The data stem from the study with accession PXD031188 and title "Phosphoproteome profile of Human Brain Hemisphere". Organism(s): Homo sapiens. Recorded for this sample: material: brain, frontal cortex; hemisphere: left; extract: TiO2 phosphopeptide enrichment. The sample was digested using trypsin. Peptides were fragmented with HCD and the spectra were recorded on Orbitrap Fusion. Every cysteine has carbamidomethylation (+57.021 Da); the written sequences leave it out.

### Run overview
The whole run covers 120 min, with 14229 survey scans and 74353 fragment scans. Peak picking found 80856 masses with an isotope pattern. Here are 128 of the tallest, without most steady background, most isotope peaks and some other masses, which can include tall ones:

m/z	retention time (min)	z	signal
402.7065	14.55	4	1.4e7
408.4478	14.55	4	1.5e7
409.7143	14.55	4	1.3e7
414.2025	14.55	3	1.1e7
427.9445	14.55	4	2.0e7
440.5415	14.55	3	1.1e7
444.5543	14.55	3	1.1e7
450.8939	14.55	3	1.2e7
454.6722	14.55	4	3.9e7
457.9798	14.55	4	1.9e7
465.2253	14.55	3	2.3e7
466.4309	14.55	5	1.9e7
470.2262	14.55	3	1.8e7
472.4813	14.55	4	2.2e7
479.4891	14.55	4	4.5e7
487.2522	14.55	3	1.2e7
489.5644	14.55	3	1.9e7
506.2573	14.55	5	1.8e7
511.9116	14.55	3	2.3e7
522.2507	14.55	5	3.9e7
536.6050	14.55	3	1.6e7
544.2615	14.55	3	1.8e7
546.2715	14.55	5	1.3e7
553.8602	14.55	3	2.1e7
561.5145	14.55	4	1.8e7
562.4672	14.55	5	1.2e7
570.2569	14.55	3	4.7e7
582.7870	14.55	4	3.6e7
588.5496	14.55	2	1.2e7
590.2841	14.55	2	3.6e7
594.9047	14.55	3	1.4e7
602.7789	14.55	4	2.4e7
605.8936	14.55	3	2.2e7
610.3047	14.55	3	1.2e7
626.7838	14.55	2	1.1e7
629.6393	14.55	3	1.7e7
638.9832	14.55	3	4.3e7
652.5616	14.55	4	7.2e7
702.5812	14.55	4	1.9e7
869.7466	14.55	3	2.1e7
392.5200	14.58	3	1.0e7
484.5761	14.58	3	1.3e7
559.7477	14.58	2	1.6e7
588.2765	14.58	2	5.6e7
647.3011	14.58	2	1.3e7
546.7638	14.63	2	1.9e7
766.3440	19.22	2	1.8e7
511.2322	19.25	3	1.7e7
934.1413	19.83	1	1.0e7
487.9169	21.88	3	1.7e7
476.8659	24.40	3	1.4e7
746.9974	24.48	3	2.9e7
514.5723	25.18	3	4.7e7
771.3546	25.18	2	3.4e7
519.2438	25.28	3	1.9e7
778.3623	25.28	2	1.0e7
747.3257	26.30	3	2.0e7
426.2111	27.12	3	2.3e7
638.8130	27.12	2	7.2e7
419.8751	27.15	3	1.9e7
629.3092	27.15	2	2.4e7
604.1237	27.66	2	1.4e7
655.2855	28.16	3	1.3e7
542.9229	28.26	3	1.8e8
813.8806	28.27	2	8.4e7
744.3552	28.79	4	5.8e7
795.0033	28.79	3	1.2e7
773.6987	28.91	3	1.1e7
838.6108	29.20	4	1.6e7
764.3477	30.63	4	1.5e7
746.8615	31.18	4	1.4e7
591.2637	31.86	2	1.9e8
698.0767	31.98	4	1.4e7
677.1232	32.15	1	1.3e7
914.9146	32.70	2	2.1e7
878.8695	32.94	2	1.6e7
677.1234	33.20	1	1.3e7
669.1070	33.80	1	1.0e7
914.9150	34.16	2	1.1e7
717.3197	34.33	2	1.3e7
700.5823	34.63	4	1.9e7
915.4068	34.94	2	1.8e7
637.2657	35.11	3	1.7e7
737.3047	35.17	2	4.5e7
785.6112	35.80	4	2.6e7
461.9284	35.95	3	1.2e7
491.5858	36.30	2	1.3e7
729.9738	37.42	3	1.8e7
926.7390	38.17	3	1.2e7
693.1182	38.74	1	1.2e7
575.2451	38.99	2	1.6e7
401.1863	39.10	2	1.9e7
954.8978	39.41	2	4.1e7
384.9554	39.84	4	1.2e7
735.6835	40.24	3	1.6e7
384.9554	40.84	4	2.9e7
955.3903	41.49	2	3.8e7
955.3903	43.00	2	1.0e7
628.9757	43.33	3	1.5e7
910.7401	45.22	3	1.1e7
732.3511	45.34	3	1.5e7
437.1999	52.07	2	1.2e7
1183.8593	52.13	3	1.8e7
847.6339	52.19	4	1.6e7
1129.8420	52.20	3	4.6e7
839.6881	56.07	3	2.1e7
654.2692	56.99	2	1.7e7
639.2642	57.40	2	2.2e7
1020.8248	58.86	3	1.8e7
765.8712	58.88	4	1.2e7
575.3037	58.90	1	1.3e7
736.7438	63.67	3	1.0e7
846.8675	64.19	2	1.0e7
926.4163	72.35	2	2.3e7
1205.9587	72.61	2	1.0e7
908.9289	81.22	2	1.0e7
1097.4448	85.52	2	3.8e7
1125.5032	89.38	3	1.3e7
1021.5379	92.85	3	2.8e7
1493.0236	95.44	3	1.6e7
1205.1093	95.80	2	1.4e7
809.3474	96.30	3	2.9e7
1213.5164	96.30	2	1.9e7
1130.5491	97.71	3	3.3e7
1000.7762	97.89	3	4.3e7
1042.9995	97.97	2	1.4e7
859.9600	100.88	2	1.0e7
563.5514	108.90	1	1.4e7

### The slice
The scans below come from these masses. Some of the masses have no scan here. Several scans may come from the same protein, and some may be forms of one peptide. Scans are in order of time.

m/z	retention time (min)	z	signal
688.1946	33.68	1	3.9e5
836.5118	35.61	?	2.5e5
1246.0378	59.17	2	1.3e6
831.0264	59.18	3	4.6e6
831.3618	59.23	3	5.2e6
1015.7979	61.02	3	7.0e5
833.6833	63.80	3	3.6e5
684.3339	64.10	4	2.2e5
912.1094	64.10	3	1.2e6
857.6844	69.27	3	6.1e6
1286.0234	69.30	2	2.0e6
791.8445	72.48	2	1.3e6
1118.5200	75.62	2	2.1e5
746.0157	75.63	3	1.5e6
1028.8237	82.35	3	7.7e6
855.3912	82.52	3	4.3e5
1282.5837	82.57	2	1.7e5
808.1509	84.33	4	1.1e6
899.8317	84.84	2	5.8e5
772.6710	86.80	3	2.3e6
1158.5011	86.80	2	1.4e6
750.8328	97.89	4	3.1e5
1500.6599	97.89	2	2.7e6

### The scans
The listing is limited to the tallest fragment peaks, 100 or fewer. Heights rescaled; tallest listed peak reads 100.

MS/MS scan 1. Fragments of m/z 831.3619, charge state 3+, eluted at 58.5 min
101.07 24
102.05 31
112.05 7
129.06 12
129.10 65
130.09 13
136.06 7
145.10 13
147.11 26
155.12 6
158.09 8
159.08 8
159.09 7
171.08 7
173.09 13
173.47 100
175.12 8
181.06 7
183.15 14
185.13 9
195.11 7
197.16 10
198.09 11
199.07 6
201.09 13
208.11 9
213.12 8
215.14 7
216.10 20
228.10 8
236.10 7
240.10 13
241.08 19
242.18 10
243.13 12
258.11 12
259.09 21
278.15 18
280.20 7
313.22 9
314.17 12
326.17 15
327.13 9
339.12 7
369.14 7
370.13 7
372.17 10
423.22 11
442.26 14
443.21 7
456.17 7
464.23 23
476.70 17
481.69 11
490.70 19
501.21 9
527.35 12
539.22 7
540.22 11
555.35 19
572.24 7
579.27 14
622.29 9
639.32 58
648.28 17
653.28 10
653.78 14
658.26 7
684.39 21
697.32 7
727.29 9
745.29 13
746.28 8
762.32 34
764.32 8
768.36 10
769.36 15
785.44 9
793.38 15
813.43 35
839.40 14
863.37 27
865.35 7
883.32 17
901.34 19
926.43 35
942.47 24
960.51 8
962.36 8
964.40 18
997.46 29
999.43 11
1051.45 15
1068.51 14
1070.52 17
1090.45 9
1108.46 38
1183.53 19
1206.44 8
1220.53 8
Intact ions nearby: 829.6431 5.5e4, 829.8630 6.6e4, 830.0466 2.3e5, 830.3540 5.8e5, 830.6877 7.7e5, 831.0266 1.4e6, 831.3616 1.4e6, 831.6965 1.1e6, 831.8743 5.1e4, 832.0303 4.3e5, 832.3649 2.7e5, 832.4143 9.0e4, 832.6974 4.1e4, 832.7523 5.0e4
Rank 1: KIAELEEEQSQGSTTNS(ph)DWMK picked at isotope +1, probability 98%
Protein: Microtubule-associated protein 1B (MAP1B, P46821)
Explained peaks: 147.11: y(1), 278.15: y(2), 464.23: y(3), 1206.44: y(10), 242.18: b(2), 313.22: b(3), 442.26: b(4), 555.35: b(5), 684.39: b(6), 813.43: b(7), 942.47: b(8), 1070.52: b(9), 129.10: y(1)-H2O, 130.09: y(1)-NH3, 648.28: y(5)-H3PO4, 762.32: y(6)-H3PO4, 863.37: y(7)-H3PO4, 964.40: y(8)-H3PO4, 1051.45: y(9)-H3PO4, 1108.46: y(10)-H3PO4, 213.12: b(4)-NH3++, 527.35: a(5), 785.44: a(7), 314.17: int. IAE, 372.17: int. ELE, 443.21: int. AELE, 501.21: int. ELEE, 101.07: imm. Q, 102.05: imm. E, 159.09: imm. W

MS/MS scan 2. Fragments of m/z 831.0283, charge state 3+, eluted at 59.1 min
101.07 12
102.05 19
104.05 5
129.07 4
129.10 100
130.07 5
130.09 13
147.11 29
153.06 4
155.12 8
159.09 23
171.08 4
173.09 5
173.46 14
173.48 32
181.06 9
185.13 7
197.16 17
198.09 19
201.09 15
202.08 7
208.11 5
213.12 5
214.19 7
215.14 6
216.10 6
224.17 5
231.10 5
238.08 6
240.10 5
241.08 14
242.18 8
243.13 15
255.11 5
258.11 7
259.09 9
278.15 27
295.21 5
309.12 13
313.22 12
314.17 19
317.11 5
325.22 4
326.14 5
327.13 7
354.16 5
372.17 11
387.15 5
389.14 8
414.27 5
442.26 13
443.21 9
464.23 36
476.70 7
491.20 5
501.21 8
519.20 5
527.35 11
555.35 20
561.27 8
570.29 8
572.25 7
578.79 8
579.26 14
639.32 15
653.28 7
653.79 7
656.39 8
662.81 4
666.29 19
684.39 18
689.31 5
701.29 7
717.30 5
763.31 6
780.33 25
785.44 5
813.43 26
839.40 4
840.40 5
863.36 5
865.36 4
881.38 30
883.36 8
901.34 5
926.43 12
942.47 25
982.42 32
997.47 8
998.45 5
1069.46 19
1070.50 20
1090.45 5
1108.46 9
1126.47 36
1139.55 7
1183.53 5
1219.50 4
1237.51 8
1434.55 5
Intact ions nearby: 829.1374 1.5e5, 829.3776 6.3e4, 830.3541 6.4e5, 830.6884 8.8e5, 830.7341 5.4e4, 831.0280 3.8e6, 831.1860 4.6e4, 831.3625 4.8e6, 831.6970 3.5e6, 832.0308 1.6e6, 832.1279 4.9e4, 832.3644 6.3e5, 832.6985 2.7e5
Rank 1: KIAELEEEQS(ph)QGSTTNSDWMK, probability 99%
Protein: Microtubule-associated protein 1B (MAP1B, P46821)
Explained peaks: 147.11: y(1), 278.15: y(2), 464.23: y(3), 579.26: y(4), 666.29: y(5), 780.33: y(6), 881.38: y(7), 982.42: y(8), 1069.46: y(9), 1126.47: y(10), 242.18: b(2), 313.22: b(3), 442.26: b(4), 555.35: b(5), 684.39: b(6), 813.43: b(7), 942.47: b(8), 1237.51: b(10), 129.10: y(1)-H2O, 130.09: y(1)-NH3, 763.31: y(6)-NH3, 863.36: y(7)-H2O, 1108.46: y(10)-H2O, 224.17: b(2)-H2O, 295.21: b(3)-H2O, 213.12: b(4)-NH3++, 1139.55: b(10)-H3PO4, 1219.50: b(10)-H2O, 570.29: b(10)-H3PO4++, 662.81: b(12)-H3PO4++, 214.19: a(2), 414.27: a(4), 527.35: a(5), 656.39: a(6), 173.09: int. AE-CO, 185.13: int. IA, 198.09: int. TN-H2O, 201.09: int. AE, 202.08: int. NS, 215.14: int. EL-CO, 216.10: int. TN, 231.10: int. EE-CO, 240.10: int. EQ-H2O, 241.08: int. EE-H2O, 243.13: int. EL, 258.11: int. EQ, 259.09: int. EE, 314.17: int. IAE, 317.11: int. NSD, 354.16: int. ELE-H2O, 372.17: int. ELE, 387.15: int. EEQ, 389.14: int. SDW, 443.21: int. AELE, 501.21: int. ELEE, 101.07: imm. Q, 102.05: imm. E, 104.05: imm. M, 159.09: imm. W

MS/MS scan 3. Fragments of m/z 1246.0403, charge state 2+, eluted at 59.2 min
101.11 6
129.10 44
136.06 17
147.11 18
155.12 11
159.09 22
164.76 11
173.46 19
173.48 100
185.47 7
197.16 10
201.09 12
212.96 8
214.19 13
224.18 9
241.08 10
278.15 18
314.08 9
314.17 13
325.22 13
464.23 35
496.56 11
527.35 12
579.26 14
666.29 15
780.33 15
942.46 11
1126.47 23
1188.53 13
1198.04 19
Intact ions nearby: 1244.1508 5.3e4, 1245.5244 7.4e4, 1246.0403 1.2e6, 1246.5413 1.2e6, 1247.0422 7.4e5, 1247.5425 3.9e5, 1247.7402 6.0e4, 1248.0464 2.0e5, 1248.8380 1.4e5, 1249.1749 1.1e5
Same neutral mass as scan 2, at another charge and at about the same time. Recurring here: that scan's b(8), y(1), y(2), y(3), y(4), y(5), y(6) and y(10).
Rank 1: KIAELEEEQS(ph)QGSTTNSDWMK, probability 80%
Protein: Microtubule-associated protein 1B (MAP1B, P46821), if the peptide is right
Explained peaks: 147.11: y(1), 278.15: y(2), 464.23: y(3), 579.26: y(4), 666.29: y(5), 780.33: y(6), 1126.47: y(10), 942.46: b(8), 129.10: y(1)-H2O, 224.18: b(2)-H2O, 101.11: a(1), 214.19: a(2), 314.17: int. IAE, 159.09: imm. W

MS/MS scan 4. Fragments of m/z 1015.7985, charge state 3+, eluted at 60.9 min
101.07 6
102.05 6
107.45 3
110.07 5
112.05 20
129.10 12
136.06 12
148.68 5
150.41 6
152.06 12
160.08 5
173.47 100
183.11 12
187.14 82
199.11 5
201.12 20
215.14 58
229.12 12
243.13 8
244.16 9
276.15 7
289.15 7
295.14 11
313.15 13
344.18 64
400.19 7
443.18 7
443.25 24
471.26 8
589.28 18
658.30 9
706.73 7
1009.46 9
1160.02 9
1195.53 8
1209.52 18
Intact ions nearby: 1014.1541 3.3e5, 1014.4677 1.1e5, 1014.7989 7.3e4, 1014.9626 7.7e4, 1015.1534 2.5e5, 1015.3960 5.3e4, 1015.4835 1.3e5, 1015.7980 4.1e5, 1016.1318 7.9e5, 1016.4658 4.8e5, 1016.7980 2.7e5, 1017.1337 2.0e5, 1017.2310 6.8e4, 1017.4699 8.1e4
Rank 1: TLEVVSPSQSVTGSAGHTPYYQS(ph)PTDEK, probability 90%
Protein: Microtubule-associated protein 1B (MAP1B, P46821)
Explained peaks: 276.15: y(2), 589.28: y(5), 215.14: b(2), 344.18: b(3), 443.25: b(4), 129.10: y(1)-H2O, 658.30: y(6)-H3PO4, 1160.02: y(22)-H3PO4++, 187.14: a(2), 183.11: int. VT-H2O, 199.11: int. TP, 201.12: int. VT, 229.12: int. EV, 243.13: int. LE, 295.14: int. PSQ-H2O, 313.15: int. PSQ, 101.07: imm. Q, 102.05: imm. E, 110.07: imm. H

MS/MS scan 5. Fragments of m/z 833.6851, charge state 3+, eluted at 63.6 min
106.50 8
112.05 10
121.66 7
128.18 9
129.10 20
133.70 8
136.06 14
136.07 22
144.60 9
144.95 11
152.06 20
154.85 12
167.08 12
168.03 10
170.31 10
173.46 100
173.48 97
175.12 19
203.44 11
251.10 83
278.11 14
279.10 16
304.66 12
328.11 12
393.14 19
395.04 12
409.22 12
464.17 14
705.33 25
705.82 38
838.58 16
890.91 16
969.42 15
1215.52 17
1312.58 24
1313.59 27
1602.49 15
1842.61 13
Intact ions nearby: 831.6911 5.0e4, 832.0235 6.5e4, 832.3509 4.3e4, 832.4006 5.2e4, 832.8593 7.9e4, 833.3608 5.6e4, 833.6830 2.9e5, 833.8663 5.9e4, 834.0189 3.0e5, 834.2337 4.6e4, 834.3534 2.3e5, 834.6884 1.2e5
Rank 1: DYNASASTIS(ph)PPSSMEEDKFSR, probability 65%; DYNASAS(ph)TISPPSSMEEDKFSR, probability 15%; DYNASAST(ph)ISPPSSMEEDKFSR, probability 5%; DYNAS(ph)ASTISPPSSMEEDKFSR, probability 5%
Protein: Microtubule-associated protein 1B (MAP1B, P46821)
Explained peaks (top candidate): 175.12: y(1), 409.22: y(3), 1215.52: y(10), 1312.58: y(11), 705.33: y(12)++, 279.10: b(2), 393.14: b(3), 464.17: b(4), 251.10: a(2), 136.07: imm. Y, 1313.59: y(11) isotope

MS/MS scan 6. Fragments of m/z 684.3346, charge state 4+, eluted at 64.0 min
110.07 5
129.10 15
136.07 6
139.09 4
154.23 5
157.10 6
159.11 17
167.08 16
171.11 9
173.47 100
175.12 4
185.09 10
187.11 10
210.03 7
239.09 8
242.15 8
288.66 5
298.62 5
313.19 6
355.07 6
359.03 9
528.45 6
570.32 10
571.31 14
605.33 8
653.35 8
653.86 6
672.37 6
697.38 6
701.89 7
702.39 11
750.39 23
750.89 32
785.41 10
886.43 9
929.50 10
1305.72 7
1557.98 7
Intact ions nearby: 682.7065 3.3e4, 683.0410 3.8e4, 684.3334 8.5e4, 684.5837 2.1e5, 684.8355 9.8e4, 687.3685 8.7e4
Rank 1: VSPSKS(ph)PSLSPSPPS(ph)PLEKTPLGER, probability 40%; VSPSKSPSLS(ph)PSPPS(ph)PLEKTPLGER, probability 15%; VSPS(ph)KSPSLSPSPPS(ph)PLEKTPLGER, probability 10%; VSPSKSPSLSPS(ph)PPS(ph)PLEKTPLGER, probability 10%
Protein: Microtubule-associated protein 1B (MAP1B, P46821), if the peptide is right
Explained peaks (top candidate): 175.12: y(1), 571.31: y(5), 672.37: y(6), 929.50: y(8), 570.32: y(10)++, 750.89: y(13)++, 886.43: y(16)++, 187.11: b(2), 1305.72: y(12)-H3PO4, 653.35: y(12)-H3PO4++, 701.89: y(13)-H3PO4++, 159.11: a(2), 313.19: int. PSK

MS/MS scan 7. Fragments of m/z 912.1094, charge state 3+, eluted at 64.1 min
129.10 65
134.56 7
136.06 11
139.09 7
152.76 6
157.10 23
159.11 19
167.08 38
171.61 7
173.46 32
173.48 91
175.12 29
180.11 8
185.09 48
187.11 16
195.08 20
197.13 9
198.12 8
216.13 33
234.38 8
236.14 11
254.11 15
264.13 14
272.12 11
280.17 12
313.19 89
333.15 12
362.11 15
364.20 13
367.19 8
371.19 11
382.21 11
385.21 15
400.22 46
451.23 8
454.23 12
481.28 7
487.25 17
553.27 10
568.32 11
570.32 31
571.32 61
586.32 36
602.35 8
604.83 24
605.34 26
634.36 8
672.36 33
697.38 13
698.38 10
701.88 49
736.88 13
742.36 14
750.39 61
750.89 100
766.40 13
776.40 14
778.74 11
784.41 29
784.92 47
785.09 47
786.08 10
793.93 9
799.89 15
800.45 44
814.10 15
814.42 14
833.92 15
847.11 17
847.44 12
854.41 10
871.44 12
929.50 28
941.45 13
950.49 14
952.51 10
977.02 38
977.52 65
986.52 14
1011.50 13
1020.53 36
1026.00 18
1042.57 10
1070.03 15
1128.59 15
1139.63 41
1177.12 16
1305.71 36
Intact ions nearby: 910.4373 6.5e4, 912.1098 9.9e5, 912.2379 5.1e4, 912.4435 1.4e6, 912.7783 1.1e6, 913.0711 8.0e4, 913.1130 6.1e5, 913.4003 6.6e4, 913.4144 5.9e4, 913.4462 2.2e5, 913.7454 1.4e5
Rank 1: VSPSKSPSLS(ph)PSPPS(ph)PLEKTPLGER, probability 50%; VSPSKSPSLSPS(ph)PPS(ph)PLEKTPLGER, probability 35%; VSPSKSPS(ph)LSPSPPS(ph)PLEKTPLGER, probability 10%
Protein: Microtubule-associated protein 1B (MAP1B, P46821)
Explained peaks (top candidate): 175.12: y(1), 571.32: y(5), 672.36: y(6), 800.45: y(7), 929.50: y(8), 1042.57: y(9), 1139.63: y(10), 570.32: y(10)++, 187.11: b(2), 371.19: b(4), 586.32: b(6), 604.83: y(11)-H3PO4++, 1305.71: y(12)-H3PO4, 701.88: y(13)-H3PO4++, 742.36: y(13)-NH3++, 793.93: y(15)-H3PO4++, 833.92: y(15)-H2O++, 1026.00: y(19)-H3PO4++, 481.28: b(5)-H2O, 952.51: b(10)-H3PO4, 159.11: a(2), 254.11: int. SPS-H2O, 272.12: int. SPS, 313.19: int. PSK, 362.11: int. PPS(ph), 385.21: int. SPSL, 400.22: int. SPSK, 605.34: y(11)-H3PO4++ isotope

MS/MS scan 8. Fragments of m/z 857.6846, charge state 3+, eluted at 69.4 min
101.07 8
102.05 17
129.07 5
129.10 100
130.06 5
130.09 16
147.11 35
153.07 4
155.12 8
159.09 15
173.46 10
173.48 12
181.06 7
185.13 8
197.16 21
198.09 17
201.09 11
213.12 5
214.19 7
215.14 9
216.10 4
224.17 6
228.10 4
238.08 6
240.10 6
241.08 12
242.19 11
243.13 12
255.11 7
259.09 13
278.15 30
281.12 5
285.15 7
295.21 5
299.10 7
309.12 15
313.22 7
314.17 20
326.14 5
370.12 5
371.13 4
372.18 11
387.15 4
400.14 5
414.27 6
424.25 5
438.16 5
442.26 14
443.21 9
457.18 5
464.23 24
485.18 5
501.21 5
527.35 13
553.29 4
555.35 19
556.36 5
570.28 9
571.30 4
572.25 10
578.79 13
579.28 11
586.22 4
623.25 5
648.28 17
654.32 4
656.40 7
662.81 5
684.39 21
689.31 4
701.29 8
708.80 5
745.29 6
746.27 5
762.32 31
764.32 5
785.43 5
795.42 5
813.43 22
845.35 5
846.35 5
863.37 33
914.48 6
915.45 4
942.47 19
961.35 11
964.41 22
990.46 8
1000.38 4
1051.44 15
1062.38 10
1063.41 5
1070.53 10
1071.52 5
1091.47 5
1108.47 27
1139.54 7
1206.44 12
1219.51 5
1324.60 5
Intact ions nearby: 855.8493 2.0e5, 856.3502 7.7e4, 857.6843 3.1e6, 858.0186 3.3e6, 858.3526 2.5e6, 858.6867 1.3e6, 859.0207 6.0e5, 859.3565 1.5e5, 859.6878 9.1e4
Relative to scan 2, the neutral mass is about 79.97 Da heavier. Recurring here: scan 2's b(4), b(5), b(6), b(7), b(8), y(1), y(2) and y(3). Shifted by that mass: scan 2's y(7) to 961.35, y(8) to 1062.38, y(10) to 1206.44.
Rank 1: KIAELEEEQS(ph)QGSTTNS(ph)DWMK, probability 99%
Protein: Microtubule-associated protein 1B (MAP1B, P46821)
Explained peaks: 147.11: y(1), 278.15: y(2), 464.23: y(3), 961.35: y(7), 1062.38: y(8), 1206.44: y(10), 242.19: b(2), 313.22: b(3), 442.26: b(4), 555.35: b(5), 684.39: b(6), 813.43: b(7), 942.47: b(8), 1070.53: b(9), 129.10: y(1)-H2O, 130.09: y(1)-NH3, 281.12: y(4)-H2O++, 648.28: y(5)-H3PO4, 762.32: y(6)-H3PO4, 863.37: y(7)-H3PO4, 964.41: y(8)-H3PO4, 1051.44: y(9)-H3PO4, 1108.47: y(10)-H3PO4, 224.17: b(2)-H2O, 295.21: b(3)-H2O, 424.25: b(4)-H2O, 213.12: b(4)-NH3++, 795.42: b(7)-H2O, 1219.51: b(10)-H2O, 570.28: b(10)-H3PO4++, 214.19: a(2), 414.27: a(4), 527.35: a(5), 656.40: a(6), 785.43: a(7), 914.48: a(8), 185.13: int. IA, 198.09: int. TN-H2O, 201.09: int. AE, 215.14: int. EL-CO, 216.10: int. TN, 241.08: int. EE-H2O, 243.13: int. EL, 259.09: int. EE, 314.17: int. IAE, 372.18: int. ELE, 387.15: int. EEQ, 443.21: int. AELE, 501.21: int. ELEE, 101.07: imm. Q, 102.05: imm. E, 159.09: imm. W

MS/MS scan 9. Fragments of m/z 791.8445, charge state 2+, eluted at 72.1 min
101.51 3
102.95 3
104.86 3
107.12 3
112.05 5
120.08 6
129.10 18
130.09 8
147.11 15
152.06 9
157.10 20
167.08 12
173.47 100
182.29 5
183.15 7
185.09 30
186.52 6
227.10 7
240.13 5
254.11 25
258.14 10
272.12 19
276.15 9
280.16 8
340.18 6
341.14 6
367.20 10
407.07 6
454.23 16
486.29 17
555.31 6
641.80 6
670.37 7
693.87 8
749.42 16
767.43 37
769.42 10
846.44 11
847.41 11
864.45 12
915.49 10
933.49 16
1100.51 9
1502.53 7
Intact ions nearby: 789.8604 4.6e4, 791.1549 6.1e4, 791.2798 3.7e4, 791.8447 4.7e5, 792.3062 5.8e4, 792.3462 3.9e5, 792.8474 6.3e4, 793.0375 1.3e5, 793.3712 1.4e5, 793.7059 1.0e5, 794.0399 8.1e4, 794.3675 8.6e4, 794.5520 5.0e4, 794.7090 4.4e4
Rank 1: SPSLS(ph)PS(ph)PPSPLEK, probability 95%
Protein: Microtubule-associated protein 1B (MAP1B, P46821)
Explained peaks: 147.11: y(1), 276.15: y(2), 486.29: y(4), 670.37: y(6), 767.43: y(7), 185.09: b(2), 272.12: b(3), 129.10: y(1)-H2O, 130.09: y(1)-NH3, 258.14: y(2)-H2O, 555.31: y(5)-H2O, 749.42: y(7)-H2O, 933.49: y(9)-H3PO4, 1100.51: y(10)-H3PO4, 167.08: b(2)-H2O, 254.11: b(3)-H2O, 367.20: b(4)-H2O, 454.23: b(5)-H3PO4, 157.10: a(2), 340.18: int. PLE

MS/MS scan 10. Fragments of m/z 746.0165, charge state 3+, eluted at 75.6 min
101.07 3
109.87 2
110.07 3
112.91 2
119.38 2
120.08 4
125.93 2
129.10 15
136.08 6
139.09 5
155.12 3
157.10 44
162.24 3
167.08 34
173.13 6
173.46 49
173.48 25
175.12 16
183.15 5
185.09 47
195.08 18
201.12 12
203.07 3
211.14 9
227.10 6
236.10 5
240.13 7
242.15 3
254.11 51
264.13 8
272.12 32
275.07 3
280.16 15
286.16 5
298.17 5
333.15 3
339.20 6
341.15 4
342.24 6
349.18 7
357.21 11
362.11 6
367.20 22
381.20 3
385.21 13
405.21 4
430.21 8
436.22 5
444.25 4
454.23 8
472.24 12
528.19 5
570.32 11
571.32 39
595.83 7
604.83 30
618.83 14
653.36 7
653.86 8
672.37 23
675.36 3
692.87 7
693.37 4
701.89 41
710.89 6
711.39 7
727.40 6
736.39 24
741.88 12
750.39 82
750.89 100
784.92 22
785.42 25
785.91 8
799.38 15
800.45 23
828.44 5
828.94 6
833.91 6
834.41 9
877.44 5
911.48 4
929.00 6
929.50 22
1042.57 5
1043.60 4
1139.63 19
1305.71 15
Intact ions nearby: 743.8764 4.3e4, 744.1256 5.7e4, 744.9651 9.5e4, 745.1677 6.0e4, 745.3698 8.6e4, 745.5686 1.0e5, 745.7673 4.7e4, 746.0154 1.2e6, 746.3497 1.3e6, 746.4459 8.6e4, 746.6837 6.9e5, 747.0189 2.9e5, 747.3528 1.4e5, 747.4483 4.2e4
Against scan 9, the neutral mass is about 653.35 Da heavier. Recurring here: that scan's b(2) and b(3). Shifted by that mass: that scan's y(1) to 800.45 (y(7) here), y(2) to 929.50 (y(8) here), y(4) to 1139.63 (y(10) here).
Rank 1: SPSLSPS(ph)PPS(ph)PLEKTPLGER, probability 98%
Protein: Microtubule-associated protein 1B (MAP1B, P46821)
Explained peaks: 175.12: y(1), 571.32: y(5), 286.16: y(5)++, 672.37: y(6), 800.45: y(7), 929.50: y(8), 1139.63: y(10), 570.32: y(10)++, 185.09: b(2), 272.12: b(3), 385.21: b(4), 472.24: b(5), 911.48: y(8)-H2O, 604.83: y(11)-H3PO4++, 1305.71: y(12)-H3PO4, 653.36: y(12)-H3PO4++, 701.89: y(13)-H3PO4++, 833.91: y(15)-H3PO4++, 167.08: b(2)-H2O, 254.11: b(3)-H2O, 367.20: b(4)-H2O, 454.23: b(5)-H2O, 157.10: a(2), 357.21: a(4), 444.25: a(5), 173.13: int. SL-CO, 183.15: int. PL-CO, 201.12: int. SL, 211.14: int. PL, 280.16: int. PSL-H2O, 298.17: int. PSL, 362.11: int. PS(ph)P, 653.86: y(12)-H3PO4++ isotope, 834.41: y(15)-H3PO4++ isotope

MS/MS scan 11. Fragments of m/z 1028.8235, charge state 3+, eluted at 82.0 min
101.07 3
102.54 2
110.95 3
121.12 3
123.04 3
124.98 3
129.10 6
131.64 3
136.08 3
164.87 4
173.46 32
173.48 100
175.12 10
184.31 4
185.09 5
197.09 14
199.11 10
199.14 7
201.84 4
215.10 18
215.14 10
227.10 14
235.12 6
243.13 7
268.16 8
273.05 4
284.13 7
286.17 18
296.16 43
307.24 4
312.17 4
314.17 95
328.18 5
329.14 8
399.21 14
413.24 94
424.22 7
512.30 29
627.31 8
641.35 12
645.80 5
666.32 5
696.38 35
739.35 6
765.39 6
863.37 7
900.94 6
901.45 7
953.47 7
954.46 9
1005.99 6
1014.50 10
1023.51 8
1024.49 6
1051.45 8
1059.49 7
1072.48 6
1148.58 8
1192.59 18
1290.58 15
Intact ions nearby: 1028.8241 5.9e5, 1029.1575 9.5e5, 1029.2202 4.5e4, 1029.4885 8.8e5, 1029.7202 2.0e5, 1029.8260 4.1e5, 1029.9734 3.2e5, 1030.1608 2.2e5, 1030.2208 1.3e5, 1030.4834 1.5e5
Rank 1: (ac)-ATVVVEATEPEPSGSIANPAASTS(ph)PSLSHR, probability 90%
Protein: Microtubule-associated protein 1B (MAP1B, P46821)
Explained peaks: 175.12: y(1), 312.17: y(2), 399.21: y(3), 696.38: y(6), 863.37: y(7), 1051.45: y(9), 1290.58: y(12), 645.80: y(12)++, 215.10: b(2), 314.17: b(3), 413.24: b(4), 512.30: b(5), 641.35: b(6), 953.47: y(9)-H3PO4, 1192.59: y(12)-H3PO4, 197.09: b(2)-H2O, 296.16: b(3)-H2O, 286.17: a(3), 185.09: int. PS, 199.11: int. EP-CO, 199.14: int. VV, 227.10: int. EP, 328.18: int. VVE, 329.14: int. PSGS

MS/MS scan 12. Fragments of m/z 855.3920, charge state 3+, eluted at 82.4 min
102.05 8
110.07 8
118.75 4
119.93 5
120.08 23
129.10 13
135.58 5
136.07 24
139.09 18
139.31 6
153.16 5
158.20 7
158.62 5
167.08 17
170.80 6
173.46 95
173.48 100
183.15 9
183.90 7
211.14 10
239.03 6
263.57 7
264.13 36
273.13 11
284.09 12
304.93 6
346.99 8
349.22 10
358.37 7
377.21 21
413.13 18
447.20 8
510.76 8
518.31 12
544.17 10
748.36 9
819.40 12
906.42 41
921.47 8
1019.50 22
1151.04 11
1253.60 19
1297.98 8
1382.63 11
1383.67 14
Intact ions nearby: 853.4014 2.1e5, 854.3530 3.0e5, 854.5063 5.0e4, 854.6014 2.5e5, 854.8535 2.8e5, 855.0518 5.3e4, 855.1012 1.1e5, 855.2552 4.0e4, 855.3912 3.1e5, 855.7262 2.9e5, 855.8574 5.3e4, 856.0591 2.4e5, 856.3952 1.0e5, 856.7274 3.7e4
Rank 1: S(ph)PPLIGSESAYESFLSADDKASGR, probability 85%
Protein: Microtubule-associated protein 1B (MAP1B, P46821)
Explained peaks: 518.31: y(5), 748.36: y(7), 819.40: y(8), 906.42: y(9), 1019.50: y(10), 1253.60: y(12), 1382.63: y(13), 167.08: b(2)-H3PO4, 264.13: b(3)-H3PO4, 377.21: b(4)-H3PO4, 921.47: b(10)-H3PO4, 102.05: imm. E, 120.08: imm. F, 136.07: imm. Y

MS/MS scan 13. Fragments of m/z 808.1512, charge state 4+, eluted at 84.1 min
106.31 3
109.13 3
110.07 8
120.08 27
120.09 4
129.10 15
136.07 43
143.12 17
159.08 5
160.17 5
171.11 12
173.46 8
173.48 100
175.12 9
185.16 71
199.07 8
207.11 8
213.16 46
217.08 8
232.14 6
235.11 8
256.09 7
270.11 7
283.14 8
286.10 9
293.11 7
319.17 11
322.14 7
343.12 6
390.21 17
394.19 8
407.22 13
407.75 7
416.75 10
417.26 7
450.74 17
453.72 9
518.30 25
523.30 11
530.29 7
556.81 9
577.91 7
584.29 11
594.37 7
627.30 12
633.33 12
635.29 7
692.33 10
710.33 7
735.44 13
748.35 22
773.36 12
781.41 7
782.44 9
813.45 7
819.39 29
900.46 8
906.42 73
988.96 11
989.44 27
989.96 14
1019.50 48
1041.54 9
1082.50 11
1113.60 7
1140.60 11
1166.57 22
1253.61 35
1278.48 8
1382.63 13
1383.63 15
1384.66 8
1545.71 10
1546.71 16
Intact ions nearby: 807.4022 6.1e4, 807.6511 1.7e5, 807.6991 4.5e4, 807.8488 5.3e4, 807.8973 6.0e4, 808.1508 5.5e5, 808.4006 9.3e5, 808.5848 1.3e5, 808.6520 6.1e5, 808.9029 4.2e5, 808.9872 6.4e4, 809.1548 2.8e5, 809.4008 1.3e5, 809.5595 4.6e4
Against scan 12, this peptide measures about 665.42 Da heavier. Recurring here: scan 12's y(5), y(7), y(8), y(9), y(10), y(12) and y(13).
Rank 1: VLSPLRS(ph)PPLIGSESAYESFLSADDKASGR, probability 60%; VLS(ph)PLRSPPLIGSESAYESFLSADDKASGR, probability 35%
Protein: Microtubule-associated protein 1B (MAP1B, P46821)
Explained peaks (top candidate): 175.12: y(1), 232.14: y(2), 319.17: y(3), 390.21: y(4), 518.30: y(5), 633.33: y(6), 748.35: y(7), 819.39: y(8), 906.42: y(9), 453.72: y(9)++, 1019.50: y(10), 1166.57: y(11), 1253.61: y(12), 627.30: y(12)++, 1382.63: y(13), 1545.71: y(14), 773.36: y(14)++, 988.96: y(19)++, 213.16: b(2), 1140.60: b(10), 735.44: b(7)-H3PO4, 416.75: b(8)-H3PO4++, 1113.60: b(21)-H3PO4++, 185.16: a(2), 143.12: int. IG-CO, 159.08: int. SA, 171.11: int. IG, 199.07: int. SE-H2O, 207.11: int. AY-CO, 217.08: int. SE, 235.11: int. AY, 293.11: int. YE, 322.14: int. SAY, 120.08: imm. F, 136.07: imm. Y, 1383.63: y(13) isotope, 1546.71: y(14) isotope

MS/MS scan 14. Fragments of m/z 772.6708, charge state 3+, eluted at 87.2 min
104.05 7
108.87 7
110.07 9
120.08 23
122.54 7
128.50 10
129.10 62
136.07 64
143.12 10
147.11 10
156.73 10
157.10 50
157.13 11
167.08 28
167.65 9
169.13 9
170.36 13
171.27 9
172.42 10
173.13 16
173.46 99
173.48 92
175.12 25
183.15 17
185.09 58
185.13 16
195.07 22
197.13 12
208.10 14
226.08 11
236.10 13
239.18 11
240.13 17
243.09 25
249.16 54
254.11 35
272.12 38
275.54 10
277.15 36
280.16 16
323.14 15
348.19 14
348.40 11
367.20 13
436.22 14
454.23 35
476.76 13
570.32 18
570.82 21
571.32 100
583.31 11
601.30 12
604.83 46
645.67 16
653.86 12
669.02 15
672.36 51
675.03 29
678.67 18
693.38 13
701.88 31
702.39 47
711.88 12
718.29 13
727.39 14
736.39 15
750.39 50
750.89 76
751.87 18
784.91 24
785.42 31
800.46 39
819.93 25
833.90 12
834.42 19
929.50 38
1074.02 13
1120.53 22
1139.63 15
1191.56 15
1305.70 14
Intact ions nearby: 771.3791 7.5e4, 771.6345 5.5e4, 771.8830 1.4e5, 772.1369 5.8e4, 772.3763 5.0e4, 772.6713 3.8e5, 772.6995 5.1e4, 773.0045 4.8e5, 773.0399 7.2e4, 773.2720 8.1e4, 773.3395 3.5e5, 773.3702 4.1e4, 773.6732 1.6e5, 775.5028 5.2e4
Against scan 10, the neutral mass is about 79.96 Da heavier. Shared peaks include that scan's b(3), y(1), y(5), y(6), y(7), y(8), y(10) and y(10)++.
Rank 1: SPSLS(ph)PS(ph)PPS(ph)PLEKTPLGER, probability 90%
Protein: Microtubule-associated protein 1B (MAP1B, P46821)
Explained peaks: 175.12: y(1), 571.32: y(5), 672.36: y(6), 800.46: y(7), 929.50: y(8), 1139.63: y(10), 570.32: y(10)++, 185.09: b(2), 272.12: b(3), 277.15: y(5)-H2O++, 604.83: y(11)-H3PO4++, 1305.70: y(12)-H3PO4, 701.88: y(13)-H3PO4++, 833.90: y(15)-H3PO4++, 167.08: b(2)-H2O, 254.11: b(3)-H2O, 367.20: b(4)-H2O, 454.23: b(5)-H3PO4, 157.10: a(2), 570.82: y(10)++ isotope, 702.39: y(13)-H3PO4++ isotope

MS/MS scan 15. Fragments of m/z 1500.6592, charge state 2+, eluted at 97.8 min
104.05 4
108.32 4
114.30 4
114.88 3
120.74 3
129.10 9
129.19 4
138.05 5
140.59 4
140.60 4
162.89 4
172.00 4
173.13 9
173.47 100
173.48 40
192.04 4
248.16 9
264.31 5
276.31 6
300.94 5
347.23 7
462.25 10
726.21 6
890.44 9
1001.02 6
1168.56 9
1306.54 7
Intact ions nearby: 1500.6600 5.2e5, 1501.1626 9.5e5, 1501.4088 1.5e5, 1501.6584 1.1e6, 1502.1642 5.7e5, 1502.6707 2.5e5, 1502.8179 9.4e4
Rank 1: S(ph)LMSS(ph)PEDLTKDFEELKAEEVDVTK, probability 20%; SLMS(ph)S(ph)PEDLTKDFEELKAEEVDVTK, probability 15%; S(ph)LMS(ph)SPEDLTKDFEELKAEEVDVTK, probability 10%; SLMSS(ph)PEDLT(ph)KDFEELKAEEVDVTK, probability 5%
Protein: Microtubule-associated protein 1B (MAP1B, P46821), if the peptide is right
Explained peaks (top candidate): 248.16: y(2), 347.23: y(3), 462.25: y(4), 890.44: y(8), 129.10: y(1)-H2O, 104.05: imm. M

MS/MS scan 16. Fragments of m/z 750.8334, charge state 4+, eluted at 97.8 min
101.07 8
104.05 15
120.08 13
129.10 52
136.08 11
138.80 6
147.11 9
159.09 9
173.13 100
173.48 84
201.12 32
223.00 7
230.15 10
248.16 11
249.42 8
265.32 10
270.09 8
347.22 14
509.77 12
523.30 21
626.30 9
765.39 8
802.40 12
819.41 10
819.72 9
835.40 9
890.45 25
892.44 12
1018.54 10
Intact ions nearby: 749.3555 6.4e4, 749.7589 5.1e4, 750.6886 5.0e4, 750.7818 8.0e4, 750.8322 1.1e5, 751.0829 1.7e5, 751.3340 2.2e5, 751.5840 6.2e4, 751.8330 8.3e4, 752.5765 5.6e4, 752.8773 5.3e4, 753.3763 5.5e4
Rank 1: SLMS(ph)S(ph)PEDLTKDFEELKAEEVDVTK, probability 55%; SLMSS(ph)PEDLT(ph)KDFEELKAEEVDVTK, probability 25%; SLMS(ph)SPEDLT(ph)KDFEELKAEEVDVTK, probability 5%
Protein: Microtubule-associated protein 1B (MAP1B, P46821)
Explained peaks (top candidate): 147.11: y(1), 248.16: y(2), 347.22: y(3), 819.41: y(7), 890.45: y(8), 1018.54: y(9), 509.77: y(9)++, 201.12: b(2), 129.10: y(1)-H2O, 230.15: y(2)-H2O, 173.13: a(2), 104.05: imm. M, 120.08: imm. F

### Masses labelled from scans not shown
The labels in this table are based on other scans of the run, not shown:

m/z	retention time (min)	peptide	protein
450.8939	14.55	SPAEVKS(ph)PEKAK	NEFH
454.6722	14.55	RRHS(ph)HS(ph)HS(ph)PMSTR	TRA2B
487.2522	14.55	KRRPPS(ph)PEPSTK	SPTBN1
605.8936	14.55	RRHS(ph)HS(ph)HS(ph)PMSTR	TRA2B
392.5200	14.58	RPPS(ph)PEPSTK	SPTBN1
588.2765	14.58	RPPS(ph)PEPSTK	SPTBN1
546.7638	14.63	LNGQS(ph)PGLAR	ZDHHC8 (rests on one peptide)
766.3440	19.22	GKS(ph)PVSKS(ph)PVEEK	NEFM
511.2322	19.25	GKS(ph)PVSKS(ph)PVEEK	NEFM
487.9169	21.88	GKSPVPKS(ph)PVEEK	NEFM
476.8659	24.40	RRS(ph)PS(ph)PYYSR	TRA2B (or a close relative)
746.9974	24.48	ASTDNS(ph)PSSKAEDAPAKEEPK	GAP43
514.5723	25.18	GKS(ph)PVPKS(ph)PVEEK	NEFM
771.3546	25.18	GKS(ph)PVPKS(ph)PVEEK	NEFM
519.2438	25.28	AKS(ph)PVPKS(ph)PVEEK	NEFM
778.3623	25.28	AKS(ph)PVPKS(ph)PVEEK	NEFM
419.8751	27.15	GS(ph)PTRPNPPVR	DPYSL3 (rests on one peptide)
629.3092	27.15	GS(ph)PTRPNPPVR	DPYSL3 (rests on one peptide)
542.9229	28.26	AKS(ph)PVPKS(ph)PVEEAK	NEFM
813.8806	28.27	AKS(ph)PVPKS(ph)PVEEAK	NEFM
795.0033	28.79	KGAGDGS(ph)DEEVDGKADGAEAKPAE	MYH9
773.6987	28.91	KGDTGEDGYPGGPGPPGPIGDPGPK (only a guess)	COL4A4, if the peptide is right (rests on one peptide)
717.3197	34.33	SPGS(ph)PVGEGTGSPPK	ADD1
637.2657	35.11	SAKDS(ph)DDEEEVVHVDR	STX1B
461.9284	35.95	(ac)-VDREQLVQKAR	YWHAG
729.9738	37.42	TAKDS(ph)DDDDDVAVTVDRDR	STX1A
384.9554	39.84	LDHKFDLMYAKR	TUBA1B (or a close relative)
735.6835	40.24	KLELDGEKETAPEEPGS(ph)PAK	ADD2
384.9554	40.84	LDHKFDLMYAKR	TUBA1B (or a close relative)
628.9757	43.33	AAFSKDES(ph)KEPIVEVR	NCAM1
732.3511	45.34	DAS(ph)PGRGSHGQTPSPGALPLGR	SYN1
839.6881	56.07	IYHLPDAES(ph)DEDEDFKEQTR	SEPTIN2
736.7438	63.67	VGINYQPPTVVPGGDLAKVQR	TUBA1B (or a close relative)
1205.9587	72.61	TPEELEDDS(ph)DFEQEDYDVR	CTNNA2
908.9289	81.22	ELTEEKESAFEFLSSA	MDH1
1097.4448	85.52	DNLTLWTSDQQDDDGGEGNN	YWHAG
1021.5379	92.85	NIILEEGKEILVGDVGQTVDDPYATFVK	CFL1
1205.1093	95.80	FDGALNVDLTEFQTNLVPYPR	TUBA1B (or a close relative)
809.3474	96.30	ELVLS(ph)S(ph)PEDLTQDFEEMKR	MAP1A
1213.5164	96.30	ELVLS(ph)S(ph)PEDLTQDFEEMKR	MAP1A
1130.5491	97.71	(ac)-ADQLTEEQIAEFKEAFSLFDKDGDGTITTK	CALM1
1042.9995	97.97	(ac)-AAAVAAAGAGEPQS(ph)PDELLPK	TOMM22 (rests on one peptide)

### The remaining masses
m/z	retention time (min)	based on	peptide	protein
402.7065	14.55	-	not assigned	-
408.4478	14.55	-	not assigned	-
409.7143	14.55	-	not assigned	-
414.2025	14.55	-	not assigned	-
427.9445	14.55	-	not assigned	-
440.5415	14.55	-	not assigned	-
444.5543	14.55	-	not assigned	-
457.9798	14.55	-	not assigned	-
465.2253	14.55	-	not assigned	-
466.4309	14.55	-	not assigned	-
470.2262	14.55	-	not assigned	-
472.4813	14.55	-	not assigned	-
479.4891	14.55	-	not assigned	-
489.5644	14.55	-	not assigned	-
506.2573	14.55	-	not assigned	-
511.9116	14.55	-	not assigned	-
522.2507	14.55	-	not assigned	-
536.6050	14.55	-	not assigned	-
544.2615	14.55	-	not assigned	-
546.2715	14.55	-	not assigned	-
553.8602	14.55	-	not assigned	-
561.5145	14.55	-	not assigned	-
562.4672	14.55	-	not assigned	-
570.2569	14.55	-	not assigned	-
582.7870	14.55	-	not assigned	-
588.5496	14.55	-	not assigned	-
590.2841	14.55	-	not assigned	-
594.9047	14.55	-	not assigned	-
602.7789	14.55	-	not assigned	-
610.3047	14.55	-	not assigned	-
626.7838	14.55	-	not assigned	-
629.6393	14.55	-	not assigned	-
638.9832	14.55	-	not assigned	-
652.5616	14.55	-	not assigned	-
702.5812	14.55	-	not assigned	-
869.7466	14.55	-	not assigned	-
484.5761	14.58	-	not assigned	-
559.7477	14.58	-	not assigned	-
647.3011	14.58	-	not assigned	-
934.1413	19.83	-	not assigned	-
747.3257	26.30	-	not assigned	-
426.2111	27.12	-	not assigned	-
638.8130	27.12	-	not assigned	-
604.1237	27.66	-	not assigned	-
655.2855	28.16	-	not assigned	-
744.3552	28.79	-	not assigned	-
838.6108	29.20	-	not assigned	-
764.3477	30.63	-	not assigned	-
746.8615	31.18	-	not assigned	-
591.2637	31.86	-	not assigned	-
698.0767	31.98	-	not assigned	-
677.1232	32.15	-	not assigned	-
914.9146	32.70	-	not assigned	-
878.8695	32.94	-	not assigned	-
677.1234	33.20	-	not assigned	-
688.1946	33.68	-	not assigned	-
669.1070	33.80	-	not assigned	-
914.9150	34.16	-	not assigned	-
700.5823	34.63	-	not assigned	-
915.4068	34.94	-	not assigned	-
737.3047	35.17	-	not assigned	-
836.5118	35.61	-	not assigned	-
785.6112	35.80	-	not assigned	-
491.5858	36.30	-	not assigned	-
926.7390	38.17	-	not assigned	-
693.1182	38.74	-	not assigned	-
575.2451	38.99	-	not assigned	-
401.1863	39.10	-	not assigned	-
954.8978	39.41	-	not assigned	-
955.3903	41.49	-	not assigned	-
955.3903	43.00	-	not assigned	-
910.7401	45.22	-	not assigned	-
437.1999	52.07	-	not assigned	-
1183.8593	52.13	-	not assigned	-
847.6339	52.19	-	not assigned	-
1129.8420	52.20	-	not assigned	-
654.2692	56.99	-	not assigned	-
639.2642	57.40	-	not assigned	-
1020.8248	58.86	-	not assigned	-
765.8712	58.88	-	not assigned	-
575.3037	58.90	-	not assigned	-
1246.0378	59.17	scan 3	KIAELEEEQS(ph)QGSTTNSDWMK (uncertain)	MAP1B, if the peptide is right
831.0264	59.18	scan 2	KIAELEEEQS(ph)QGSTTNSDWMK	MAP1B
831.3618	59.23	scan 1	KIAELEEEQSQGSTTNS(ph)DWMK picked at isotope +1	MAP1B
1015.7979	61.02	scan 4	TLEVVSPSQSVTGSAGHTPYYQS(ph)PTDEK	MAP1B
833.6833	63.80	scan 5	DYNASASTIS(ph)PPSSMEEDKFSR (site uncertain)	MAP1B
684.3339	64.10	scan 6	VSPSKS(ph)PSLSPSPPS(ph)PLEKTPLGER (only a guess)	MAP1B, if the peptide is right
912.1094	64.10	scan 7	VSPSKSPSLS(ph)PSPPS(ph)PLEKTPLGER (site uncertain)	MAP1B
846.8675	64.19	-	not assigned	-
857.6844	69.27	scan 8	KIAELEEEQS(ph)QGSTTNS(ph)DWMK	MAP1B
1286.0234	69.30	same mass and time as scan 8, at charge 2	KIAELEEEQS(ph)QGSTTNS(ph)DWMK	MAP1B
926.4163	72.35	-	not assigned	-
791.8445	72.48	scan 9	SPSLS(ph)PS(ph)PPSPLEK	MAP1B
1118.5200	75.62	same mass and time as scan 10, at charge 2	SPSLSPS(ph)PPS(ph)PLEKTPLGER	MAP1B
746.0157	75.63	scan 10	SPSLSPS(ph)PPS(ph)PLEKTPLGER	MAP1B
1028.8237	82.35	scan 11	(ac)-ATVVVEATEPEPSGSIANPAASTS(ph)PSLSHR	MAP1B
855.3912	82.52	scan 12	S(ph)PPLIGSESAYESFLSADDKASGR	MAP1B
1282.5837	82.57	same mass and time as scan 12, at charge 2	S(ph)PPLIGSESAYESFLSADDKASGR	MAP1B
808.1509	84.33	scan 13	VLSPLRS(ph)PPLIGSESAYESFLSADDKASGR (site uncertain)	MAP1B
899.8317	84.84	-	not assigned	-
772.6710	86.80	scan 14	SPSLS(ph)PS(ph)PPS(ph)PLEKTPLGER	MAP1B
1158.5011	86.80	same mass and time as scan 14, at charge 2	SPSLS(ph)PS(ph)PPS(ph)PLEKTPLGER	MAP1B
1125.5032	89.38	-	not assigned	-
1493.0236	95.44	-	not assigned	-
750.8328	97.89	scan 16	SLMS(ph)S(ph)PEDLTKDFEELKAEEVDVTK (site uncertain)	MAP1B
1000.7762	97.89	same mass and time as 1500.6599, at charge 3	S(ph)LMSS(ph)PEDLTKDFEELKAEEVDVTK (only a guess)	MAP1B, if the peptide is right
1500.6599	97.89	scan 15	S(ph)LMSS(ph)PEDLTKDFEELKAEEVDVTK (only a guess)	MAP1B, if the peptide is right
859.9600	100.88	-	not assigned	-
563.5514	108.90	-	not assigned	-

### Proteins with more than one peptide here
- Scans 1, 2, 4, 5, 7, 8, 9, 10, 11, 12, 13, 14 and 16: 10 peptides of Microtubule-associated protein 1B (MAP1B, P46821). These scans cover residues 2-31, 327-347, 828-852, 1199-1220, 1251-1275, 1317-1344 and 1394-1423 of its 2468 residues. Scans 3, 6 and 15 may belong here too.